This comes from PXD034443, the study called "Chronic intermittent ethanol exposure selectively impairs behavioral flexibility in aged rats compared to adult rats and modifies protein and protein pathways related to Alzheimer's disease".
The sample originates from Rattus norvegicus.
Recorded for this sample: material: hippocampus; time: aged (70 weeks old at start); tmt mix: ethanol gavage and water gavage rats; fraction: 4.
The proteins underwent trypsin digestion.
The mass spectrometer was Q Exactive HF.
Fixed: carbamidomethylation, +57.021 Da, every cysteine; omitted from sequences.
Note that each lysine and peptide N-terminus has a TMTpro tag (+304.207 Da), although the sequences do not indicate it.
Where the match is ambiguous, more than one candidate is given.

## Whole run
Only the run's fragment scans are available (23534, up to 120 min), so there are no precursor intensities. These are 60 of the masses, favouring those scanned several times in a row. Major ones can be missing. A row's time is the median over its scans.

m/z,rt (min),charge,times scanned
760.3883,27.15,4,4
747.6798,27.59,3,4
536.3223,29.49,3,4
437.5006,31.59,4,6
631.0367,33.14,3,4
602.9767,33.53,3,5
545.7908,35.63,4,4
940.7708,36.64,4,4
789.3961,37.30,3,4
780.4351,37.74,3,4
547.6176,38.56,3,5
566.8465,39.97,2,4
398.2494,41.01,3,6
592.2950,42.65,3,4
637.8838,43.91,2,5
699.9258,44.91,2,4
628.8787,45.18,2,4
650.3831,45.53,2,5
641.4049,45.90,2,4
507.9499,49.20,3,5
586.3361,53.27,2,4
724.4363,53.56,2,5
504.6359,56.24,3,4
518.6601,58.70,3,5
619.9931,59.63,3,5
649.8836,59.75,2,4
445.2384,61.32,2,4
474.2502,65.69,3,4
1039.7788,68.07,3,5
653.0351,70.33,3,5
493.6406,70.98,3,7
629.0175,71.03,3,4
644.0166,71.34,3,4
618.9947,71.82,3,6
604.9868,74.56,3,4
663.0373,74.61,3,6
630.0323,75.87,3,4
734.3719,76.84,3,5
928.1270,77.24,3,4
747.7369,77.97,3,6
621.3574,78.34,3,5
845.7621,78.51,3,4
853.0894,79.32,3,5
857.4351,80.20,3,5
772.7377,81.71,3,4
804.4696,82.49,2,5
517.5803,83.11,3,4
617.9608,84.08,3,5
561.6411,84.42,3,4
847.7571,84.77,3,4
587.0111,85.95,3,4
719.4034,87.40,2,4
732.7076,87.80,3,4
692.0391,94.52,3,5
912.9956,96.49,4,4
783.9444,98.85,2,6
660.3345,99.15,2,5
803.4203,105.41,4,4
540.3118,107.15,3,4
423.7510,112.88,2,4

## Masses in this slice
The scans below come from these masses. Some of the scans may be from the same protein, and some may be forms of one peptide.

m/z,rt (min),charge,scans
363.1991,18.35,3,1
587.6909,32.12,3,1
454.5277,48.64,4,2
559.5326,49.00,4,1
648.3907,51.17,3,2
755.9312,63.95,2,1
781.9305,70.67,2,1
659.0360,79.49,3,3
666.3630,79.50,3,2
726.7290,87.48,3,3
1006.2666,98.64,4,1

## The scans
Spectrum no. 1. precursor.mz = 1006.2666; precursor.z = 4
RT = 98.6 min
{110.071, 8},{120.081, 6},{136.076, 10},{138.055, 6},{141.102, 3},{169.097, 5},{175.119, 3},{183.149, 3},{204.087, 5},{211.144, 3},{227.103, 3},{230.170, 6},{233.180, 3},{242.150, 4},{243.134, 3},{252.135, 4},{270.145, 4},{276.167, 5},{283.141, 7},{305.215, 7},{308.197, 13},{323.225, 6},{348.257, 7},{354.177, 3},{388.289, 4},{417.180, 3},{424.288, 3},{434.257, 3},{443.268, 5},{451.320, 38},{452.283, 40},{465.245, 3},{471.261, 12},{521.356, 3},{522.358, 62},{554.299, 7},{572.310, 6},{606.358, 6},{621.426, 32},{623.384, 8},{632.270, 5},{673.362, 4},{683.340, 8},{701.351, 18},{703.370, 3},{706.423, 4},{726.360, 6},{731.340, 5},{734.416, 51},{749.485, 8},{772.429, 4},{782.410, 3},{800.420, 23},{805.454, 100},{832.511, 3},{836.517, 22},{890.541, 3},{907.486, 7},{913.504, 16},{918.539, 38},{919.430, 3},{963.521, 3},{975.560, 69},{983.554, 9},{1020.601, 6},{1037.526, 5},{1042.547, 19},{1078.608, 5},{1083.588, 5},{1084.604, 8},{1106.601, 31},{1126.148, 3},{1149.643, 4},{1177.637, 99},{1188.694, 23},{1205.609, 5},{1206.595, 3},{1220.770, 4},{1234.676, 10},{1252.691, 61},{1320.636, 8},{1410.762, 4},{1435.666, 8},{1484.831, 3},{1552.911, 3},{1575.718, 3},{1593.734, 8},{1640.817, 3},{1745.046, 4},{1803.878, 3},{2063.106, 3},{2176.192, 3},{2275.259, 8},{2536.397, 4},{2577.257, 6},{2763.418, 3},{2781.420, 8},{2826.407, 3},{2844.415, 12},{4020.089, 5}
Matched peaks: 451.320 = y1; 522.358 = y2; 621.426 = y3; 749.485 = y4; 836.517 = y5; 983.554 = y6; 1084.604 = y7; 1252.691 = y9; 1410.762 = y11; 1640.817 = y13; 1803.878 = y14; 452.283 = b1; 606.358 = b3; 734.416 = b4; 805.454 = b5; 918.539 = b6; 975.560 = b7; 1106.601 = b8; 1177.637 = b9; 1484.831 = b12; 1020.601 = y7-64; 1188.694 = y9-64; 1234.676 = y9-18; 2781.420 = y23-64; 424.288 = a1; 706.423 = a4; 890.541 = a6; 1078.608 = a8; 1149.643 = a9; 141.102 = int. AP-28; 169.097 = int. AP; 183.149 = int. PI-28; 211.144 = int. PI; 242.150 = int. AIG; 243.134 = int. LE; 252.135 = int. TPA-18; 270.145 = int. TPA; 283.141 = int. PGQ; 308.197 = int. PPI; 354.177 = int. PGQA; 417.180 = int. PATM[+15.9949]; 471.261 = int. PPIY; 572.310 = int. PPIYT; 632.270 = int. PATM[+15.9949]SQ; 701.351 = int. PPIYTE; 703.370 = int. PIYTEV; 120.081 = imm. F; 136.076 = imm. Y; 305.215 = cleaved tag
Ranking:
  FPGQAIGMAPPIYTEVLEYDDGTPATM[+15.9949]SQVAK [99%]
From: Cytochrome c-1 (Cyc1, D3ZFQ8)

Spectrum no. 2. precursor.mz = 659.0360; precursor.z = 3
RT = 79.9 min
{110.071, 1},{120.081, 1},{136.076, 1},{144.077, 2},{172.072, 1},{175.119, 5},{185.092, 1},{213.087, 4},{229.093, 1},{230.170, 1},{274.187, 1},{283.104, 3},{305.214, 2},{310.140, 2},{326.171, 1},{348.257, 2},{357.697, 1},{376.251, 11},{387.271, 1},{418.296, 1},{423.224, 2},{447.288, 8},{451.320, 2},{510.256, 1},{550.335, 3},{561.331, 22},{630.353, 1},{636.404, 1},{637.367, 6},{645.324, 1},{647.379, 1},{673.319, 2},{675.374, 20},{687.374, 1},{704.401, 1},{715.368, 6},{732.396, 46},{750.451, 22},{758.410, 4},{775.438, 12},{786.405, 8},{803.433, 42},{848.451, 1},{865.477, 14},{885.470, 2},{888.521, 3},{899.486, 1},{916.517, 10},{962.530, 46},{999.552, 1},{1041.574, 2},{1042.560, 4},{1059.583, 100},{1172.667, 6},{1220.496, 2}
Matched peaks: 175.119 = y1; 274.187 = y2; 387.271 = y3; 550.335 = y4; 637.367 = y5; 750.451 = y6; 865.477 = y7; 962.530 = y8; 1059.583 = y9; 1172.667 = y10; 376.251 = b1; 447.288 = b2; 561.331 = b3; 675.374 = b4; 732.396 = b5; 803.433 = b6; 916.517 = b7; 848.451 = y7-17; 1041.574 = y9-18; 1042.560 = y9-17; 715.368 = b5-17; 786.405 = b6-17; 899.486 = b7-17; 348.257 = a1; 647.379 = a4; 704.401 = a5; 775.438 = a6; 888.521 = a7; 144.077 = int. NG-28; 172.072 = int. NG; 185.092 = int. PD-28; 213.087 = int. PD; 229.093 = int. NN; 310.140 = int. PPD; 326.171 = int. PDL; 423.224 = int. LPPD; 510.256 = int. PPDLS; 673.319 = int. PPDLSY; 136.076 = imm. Y; 305.214 = cleaved tag
Ranking:
  AANNGALPPDLSYIVR [99%]
From: Cytochrome c-1 (Cyc1, D3ZFQ8)

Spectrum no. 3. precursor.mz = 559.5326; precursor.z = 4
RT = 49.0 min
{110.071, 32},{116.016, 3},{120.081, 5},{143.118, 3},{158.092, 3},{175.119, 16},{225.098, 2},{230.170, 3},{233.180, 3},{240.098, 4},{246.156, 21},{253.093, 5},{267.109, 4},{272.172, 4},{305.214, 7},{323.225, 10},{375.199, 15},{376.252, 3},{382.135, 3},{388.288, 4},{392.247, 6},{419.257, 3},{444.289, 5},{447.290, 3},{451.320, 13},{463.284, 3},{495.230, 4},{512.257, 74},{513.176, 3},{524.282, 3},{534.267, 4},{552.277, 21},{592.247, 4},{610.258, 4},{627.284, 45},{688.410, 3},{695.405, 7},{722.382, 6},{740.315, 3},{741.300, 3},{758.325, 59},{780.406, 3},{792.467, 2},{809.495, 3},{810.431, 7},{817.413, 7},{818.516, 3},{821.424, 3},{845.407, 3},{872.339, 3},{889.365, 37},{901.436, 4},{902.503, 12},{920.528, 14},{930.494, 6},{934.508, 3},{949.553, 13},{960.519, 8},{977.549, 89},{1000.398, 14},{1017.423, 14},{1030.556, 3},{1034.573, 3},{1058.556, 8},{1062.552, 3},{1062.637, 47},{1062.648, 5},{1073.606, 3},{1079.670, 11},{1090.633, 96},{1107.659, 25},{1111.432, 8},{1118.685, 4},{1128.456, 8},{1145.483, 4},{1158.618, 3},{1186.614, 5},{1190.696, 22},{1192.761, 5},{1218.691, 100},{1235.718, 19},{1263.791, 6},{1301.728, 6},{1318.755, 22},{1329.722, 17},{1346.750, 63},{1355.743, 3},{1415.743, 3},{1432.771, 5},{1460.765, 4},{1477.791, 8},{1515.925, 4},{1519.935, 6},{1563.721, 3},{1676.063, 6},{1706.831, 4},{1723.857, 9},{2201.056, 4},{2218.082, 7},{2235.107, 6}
Matched peaks: 175.119 = y1; 246.156 = y2; 375.199 = y3; 512.257 = y4; 627.284 = y5; 758.325 = y6; 889.365 = y7; 1017.423 = y8; 1145.483 = y9; 792.467 = b4; 920.528 = b5; 977.549 = b6; 1090.633 = b7; 1218.691 = b8; 1346.750 = b9; 1477.791 = b10; 1723.857 = b12; 158.092 = y1-17; 495.230 = y4-17; 610.258 = y5-17; 740.315 = y6-18; 741.300 = y6-17; 872.339 = y7-17; 1000.398 = y8-17; 1128.456 = y9-17; 688.410 = b3-17; 960.519 = b6-17; 1073.606 = b7-17; 1329.722 = b9-17; 1460.765 = b10-17; 1706.831 = b12-17; 949.553 = a6; 1062.637 = a7; 1190.696 = a8; 1318.755 = a9; 2235.107 = precursor; 225.098 = int. DH-28; 253.093 = int. DH; 267.109 = int. HE; 382.135 = int. DHE; 513.176 = int. MDHE; 110.071 = imm. H; 120.081 = imm. F; 305.214 = cleaved tag
Ranking:
  RPFSQGLQQMMDHEAR [99%]
From: Mitochondrial inner membrane m-AAA protease component paraplegin (Spg7, Q7TT47)

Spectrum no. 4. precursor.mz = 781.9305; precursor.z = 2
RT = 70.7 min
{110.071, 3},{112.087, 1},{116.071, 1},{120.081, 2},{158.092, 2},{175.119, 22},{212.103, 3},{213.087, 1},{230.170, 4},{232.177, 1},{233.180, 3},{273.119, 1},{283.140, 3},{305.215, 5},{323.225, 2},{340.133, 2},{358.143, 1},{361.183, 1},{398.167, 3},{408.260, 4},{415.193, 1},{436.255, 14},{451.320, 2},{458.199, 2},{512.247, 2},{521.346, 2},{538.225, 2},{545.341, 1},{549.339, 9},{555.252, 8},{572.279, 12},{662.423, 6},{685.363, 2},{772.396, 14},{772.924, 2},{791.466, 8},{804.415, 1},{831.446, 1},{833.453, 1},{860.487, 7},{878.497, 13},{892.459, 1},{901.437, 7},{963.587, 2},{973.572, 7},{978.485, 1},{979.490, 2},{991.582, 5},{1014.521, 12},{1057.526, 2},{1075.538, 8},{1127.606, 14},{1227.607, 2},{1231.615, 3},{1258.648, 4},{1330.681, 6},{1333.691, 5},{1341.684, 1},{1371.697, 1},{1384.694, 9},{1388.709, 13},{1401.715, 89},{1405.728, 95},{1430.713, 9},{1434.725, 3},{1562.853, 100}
Matched peaks: 175.119 = y1; 361.183 = y3; 572.279 = y5; 685.363 = y6; 772.396 = y7; 901.437 = y8; 1014.521 = y9; 1127.606 = y10; 436.255 = b1; 549.339 = b2; 662.423 = b3; 791.466 = b4; 878.497 = b5; 991.582 = b6; 158.092 = y1-17; 273.119 = y2-17; 458.199 = y4-17; 555.252 = y5-17; 860.487 = b5-18; 973.572 = b6-18; 408.260 = a1; 521.346 = a2; 963.587 = a6; 772.924 = precursor-18(2+); 1562.853 = precursor; 283.140 = int. PNA; 398.167 = int. PNAD; 112.087 = imm. R-17; 305.215 = cleaved tag
Ranking:
  MILESIPNADR [99%]
From: N-alpha-acetyltransferase 35, NatC auxiliary subunit (Naa35, Q6DKG0)

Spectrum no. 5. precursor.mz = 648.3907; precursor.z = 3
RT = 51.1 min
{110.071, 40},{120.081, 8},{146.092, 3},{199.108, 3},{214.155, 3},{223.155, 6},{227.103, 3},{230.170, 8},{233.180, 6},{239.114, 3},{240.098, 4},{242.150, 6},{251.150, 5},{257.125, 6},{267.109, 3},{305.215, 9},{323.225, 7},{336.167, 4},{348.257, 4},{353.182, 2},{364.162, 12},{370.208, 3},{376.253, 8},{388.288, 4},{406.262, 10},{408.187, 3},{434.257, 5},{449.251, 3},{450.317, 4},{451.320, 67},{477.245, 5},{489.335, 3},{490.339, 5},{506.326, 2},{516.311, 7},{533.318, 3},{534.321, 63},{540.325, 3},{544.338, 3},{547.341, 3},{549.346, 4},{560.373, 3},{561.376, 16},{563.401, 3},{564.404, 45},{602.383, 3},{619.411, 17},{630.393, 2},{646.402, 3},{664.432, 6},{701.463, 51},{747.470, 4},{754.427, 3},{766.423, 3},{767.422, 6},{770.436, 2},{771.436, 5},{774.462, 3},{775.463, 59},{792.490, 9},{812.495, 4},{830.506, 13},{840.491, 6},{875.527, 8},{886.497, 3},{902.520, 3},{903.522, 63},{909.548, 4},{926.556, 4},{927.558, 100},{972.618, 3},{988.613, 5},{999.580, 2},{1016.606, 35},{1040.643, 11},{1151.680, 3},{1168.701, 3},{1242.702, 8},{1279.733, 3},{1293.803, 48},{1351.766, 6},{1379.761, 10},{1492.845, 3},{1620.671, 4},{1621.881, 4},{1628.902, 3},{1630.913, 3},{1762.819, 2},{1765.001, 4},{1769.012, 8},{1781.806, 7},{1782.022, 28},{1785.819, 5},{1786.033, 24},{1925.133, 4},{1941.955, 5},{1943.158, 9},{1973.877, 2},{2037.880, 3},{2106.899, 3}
Matched peaks: 451.320 = y1; 564.404 = y2; 701.463 = y3; 830.506 = y4; 927.558 = y5; 1040.643 = y6; 1168.701 = y7; 406.262 = b1; 534.321 = b2; 775.463 = b4; 903.522 = b5; 1016.606 = b6; 1242.702 = b8; 1379.761 = b9; 1492.845 = b10; 812.495 = y4-18; 909.548 = y5-18; 1151.680 = y7-17; 1279.733 = y8-17; 516.311 = b2-18; 886.497 = b5-17; 999.580 = b6-17; 506.326 = a2; 619.411 = a3; 747.470 = a4; 875.527 = a5; 988.613 = a6; 1351.766 = a9; 1943.158 = precursor; 199.108 = int. PE-28; 214.155 = int. QI-28; 223.155 = int. HI-28; 227.103 = int. PE; 239.114 = int. EH-28; 242.150 = int. QI; 251.150 = int. HI; 257.125 = int. QQ; 267.109 = int. EH; 364.162 = int. PEH; 370.208 = int. QIQ; 477.245 = int. LPEH; 110.071 = imm. H; 305.215 = cleaved tag
Ranking:
  TQIQQLPEHIK [99%]
From: Small ribosomal subunit protein uS10m (Mrps10, Q7TQ82)

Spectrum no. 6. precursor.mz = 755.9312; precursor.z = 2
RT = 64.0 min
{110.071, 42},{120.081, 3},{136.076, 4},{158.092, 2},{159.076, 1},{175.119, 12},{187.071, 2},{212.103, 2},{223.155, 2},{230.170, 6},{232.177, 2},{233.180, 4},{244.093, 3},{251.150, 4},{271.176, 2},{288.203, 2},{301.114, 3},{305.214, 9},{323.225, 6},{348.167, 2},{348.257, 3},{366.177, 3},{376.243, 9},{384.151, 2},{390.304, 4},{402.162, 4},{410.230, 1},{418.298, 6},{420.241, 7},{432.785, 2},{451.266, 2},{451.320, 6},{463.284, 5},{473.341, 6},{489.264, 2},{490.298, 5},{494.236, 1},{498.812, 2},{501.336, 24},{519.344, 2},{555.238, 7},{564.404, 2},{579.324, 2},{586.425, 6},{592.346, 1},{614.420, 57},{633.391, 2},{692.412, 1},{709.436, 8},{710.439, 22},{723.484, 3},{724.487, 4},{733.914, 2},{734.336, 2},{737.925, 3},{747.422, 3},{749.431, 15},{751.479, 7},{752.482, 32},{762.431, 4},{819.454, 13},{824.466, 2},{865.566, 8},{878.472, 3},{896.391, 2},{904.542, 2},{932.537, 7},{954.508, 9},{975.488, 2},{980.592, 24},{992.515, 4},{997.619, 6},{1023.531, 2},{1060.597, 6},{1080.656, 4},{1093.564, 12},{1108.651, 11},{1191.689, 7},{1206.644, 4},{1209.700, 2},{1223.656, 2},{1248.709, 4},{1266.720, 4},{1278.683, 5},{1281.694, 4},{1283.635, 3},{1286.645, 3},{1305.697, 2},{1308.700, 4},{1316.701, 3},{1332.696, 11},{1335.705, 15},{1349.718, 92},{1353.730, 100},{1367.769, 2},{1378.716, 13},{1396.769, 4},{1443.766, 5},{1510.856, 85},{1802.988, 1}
Matched peaks: 175.119 = y1; 288.203 = y2; 451.266 = y3; 579.324 = y4; 692.412 = y5; 749.431 = y6; 878.472 = y7; 992.515 = y8; 1093.564 = y9; 418.298 = b1; 519.344 = b2; 633.391 = b3; 762.431 = b4; 819.454 = b5; 932.537 = b6; 1060.597 = b7; 1223.656 = b8; 158.092 = y1-17; 271.176 = y2-17; 975.488 = y8-17; 501.336 = b2-18; 390.304 = a1; 904.542 = a6; 747.422 = precursor-17(2+); 1510.856 = precursor; 136.076 = imm. Y; 305.214 = cleaved tag
Ranking:
  LTNEGIQYLR [99%]
From: Small ribosomal subunit protein eS10 (Rps10, P63326)

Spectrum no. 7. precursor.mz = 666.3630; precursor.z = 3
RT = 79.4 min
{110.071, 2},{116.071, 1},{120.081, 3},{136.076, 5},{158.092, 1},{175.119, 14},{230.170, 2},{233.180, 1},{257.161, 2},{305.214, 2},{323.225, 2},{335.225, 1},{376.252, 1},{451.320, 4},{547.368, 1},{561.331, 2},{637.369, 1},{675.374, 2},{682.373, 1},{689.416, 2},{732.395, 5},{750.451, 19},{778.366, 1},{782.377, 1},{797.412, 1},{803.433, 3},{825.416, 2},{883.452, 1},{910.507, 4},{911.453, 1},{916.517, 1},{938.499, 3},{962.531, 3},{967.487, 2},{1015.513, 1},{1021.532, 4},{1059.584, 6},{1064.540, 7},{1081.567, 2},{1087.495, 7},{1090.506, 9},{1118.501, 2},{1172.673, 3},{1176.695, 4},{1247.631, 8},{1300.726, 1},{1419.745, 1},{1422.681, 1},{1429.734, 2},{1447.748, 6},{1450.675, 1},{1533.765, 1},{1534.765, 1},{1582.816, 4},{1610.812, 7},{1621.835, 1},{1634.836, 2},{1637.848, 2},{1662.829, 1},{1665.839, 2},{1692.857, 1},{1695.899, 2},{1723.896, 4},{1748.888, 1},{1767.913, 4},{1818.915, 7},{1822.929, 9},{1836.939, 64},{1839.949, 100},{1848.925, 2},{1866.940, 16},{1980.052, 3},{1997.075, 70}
Matched peaks: -
Ranking: unassigned

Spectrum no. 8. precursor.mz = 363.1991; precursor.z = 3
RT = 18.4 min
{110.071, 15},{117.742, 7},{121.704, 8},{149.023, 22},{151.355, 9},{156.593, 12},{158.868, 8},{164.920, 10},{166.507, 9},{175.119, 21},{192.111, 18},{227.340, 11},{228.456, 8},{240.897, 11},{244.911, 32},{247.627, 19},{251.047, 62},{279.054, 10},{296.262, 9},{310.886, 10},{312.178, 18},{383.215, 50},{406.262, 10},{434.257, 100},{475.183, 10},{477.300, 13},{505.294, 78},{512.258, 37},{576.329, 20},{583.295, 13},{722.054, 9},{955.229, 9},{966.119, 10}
Matched peaks: 175.119 = y1; 312.178 = y2; 156.593 = y2(2+); 383.215 = y3; 192.111 = y3(2+); 512.258 = y4; 583.295 = y5; 434.257 = b1; 505.294 = b2; 576.329 = b3; 247.627 = y4-18(2+); 406.262 = a1; 477.300 = a2; 110.071 = imm. H
Ranking:
  EAAEAHR [99%]
From: Methionine aminopeptidase 2 (Metap2, P38062)

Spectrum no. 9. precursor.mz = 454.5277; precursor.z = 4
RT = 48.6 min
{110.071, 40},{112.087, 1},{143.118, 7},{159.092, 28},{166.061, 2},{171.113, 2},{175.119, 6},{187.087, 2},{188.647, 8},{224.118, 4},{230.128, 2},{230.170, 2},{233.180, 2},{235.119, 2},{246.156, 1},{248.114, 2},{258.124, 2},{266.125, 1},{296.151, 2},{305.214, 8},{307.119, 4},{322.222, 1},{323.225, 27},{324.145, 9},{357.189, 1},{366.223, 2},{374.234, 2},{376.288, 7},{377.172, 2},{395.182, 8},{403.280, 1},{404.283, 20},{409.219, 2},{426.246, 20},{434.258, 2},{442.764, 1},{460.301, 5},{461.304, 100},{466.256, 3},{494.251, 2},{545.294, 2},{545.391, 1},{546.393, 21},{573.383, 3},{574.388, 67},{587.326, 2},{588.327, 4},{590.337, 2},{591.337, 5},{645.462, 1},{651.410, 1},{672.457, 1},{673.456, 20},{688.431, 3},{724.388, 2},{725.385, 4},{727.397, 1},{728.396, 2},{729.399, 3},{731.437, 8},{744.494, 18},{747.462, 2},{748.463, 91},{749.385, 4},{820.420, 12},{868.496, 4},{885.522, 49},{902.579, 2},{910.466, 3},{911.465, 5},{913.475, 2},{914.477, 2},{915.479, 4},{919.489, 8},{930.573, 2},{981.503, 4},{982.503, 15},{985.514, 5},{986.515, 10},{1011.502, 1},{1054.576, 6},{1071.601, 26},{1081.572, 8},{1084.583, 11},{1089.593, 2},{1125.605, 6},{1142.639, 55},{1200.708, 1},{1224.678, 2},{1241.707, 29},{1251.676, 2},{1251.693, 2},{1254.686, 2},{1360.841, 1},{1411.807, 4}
Matched peaks: -
Ranking: unidentified

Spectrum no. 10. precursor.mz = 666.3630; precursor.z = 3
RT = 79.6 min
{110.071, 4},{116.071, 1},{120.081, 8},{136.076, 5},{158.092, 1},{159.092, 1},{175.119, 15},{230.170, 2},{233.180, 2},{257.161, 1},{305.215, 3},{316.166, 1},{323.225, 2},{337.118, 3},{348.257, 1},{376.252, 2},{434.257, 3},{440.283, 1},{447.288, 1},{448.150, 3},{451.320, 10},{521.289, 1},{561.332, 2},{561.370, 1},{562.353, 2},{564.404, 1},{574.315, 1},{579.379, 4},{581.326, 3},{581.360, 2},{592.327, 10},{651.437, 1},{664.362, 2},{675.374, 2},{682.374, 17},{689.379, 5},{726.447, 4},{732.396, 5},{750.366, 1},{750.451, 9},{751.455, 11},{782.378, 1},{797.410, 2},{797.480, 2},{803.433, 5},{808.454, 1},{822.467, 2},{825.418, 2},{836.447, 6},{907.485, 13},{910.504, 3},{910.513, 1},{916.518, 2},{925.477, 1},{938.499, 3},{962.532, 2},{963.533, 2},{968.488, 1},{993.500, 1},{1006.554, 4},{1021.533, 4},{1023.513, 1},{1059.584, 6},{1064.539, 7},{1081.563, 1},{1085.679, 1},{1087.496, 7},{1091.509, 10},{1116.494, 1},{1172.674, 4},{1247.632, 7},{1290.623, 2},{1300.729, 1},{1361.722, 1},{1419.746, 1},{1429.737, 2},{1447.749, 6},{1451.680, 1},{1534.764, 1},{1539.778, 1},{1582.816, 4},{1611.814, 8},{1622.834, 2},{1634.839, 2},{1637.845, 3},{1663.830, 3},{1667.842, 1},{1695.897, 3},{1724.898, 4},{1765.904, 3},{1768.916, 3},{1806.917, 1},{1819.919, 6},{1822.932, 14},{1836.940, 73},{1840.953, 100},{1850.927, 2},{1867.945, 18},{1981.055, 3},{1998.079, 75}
Matched peaks: -
Ranking: unknown

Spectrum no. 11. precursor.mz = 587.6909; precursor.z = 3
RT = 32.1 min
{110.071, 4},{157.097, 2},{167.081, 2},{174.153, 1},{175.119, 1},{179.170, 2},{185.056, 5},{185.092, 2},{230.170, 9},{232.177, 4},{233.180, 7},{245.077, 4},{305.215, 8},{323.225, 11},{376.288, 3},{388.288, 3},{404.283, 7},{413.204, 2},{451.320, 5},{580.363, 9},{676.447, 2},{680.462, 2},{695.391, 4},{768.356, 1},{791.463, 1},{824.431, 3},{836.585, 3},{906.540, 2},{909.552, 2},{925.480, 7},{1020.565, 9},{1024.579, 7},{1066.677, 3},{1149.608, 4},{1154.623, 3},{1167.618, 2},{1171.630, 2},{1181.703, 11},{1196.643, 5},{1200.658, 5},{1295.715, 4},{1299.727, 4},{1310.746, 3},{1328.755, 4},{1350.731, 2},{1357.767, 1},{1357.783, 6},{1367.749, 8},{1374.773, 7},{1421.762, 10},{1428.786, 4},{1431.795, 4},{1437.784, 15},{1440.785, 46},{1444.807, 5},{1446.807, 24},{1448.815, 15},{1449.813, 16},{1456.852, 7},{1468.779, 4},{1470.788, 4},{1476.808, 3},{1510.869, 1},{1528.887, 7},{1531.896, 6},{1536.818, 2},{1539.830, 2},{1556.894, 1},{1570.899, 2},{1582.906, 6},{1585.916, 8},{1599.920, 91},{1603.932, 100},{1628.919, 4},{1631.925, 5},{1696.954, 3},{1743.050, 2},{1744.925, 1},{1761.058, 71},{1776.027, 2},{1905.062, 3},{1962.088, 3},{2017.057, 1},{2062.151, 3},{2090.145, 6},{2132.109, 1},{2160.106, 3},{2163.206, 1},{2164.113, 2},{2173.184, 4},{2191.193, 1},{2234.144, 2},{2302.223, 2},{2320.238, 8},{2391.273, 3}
Matched peaks: 451.320 = y1; 580.363 = y2; 695.391 = y3; 824.431 = y4; 925.480 = y5; 1357.783 = y6; 404.283 = b1; 836.585 = b2; 1066.677 = b4; 1181.703 = b5; 1310.746 = b6; 376.288 = a1; 1761.058 = precursor; 305.215 = cleaved tag
Ranking:
  VKTEDEK [90%]
From: Histone deacetylase 1 (Hdac1, Q4QQW4)

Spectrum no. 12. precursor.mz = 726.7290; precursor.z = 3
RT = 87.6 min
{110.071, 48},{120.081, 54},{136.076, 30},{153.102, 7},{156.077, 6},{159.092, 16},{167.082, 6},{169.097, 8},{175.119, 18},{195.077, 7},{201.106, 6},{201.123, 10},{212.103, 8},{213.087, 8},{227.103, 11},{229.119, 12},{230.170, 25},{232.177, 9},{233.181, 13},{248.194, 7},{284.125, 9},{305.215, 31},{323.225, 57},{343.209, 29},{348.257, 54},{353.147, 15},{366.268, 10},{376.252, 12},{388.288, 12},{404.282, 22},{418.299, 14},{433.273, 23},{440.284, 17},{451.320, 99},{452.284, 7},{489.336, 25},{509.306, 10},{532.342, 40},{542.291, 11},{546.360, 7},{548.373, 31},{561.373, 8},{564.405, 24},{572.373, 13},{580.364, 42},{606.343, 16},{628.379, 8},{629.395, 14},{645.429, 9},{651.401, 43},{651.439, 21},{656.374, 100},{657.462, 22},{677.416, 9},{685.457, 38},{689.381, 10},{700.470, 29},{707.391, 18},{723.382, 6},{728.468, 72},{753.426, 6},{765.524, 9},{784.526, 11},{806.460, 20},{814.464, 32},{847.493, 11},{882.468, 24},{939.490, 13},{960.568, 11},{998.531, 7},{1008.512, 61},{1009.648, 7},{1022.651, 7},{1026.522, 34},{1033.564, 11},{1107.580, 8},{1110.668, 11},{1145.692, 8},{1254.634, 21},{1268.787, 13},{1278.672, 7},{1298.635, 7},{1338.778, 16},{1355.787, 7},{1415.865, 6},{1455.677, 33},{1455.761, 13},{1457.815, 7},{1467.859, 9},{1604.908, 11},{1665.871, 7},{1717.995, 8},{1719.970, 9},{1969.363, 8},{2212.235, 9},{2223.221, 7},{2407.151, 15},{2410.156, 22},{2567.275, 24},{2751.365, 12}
Matched peaks: -
Ranking: unassigned

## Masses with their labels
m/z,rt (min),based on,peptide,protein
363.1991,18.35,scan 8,EAAEAHR,Metap2
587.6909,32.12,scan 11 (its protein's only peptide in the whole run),VKTEDEK,Hdac1 (rests on one peptide)
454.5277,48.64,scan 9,no label,-
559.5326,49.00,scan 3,RPFSQGLQQMMDHEAR,Spg7
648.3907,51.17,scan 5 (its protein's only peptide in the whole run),TQIQQLPEHIK,Mrps10 (rests on one peptide)
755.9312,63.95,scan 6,LTNEGIQYLR,Rps10
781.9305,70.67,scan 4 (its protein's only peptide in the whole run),MILESIPNADR,Naa35 (rests on one peptide)
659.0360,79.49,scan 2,AANNGALPPDLSYIVR,Cyc1
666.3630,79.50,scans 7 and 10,no label,-
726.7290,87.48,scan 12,no label,-
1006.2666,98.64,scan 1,FPGQAIGMAPPIYTEVLEYDDGTPATM[+15.9949]SQVAK,Cyc1

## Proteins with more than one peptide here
- Scans 1 and 2: 2 peptides of Cytochrome c-1 (Cyc1, D3ZFQ8). These scans cover residues 188-203 and 238-269 of its 326 residues.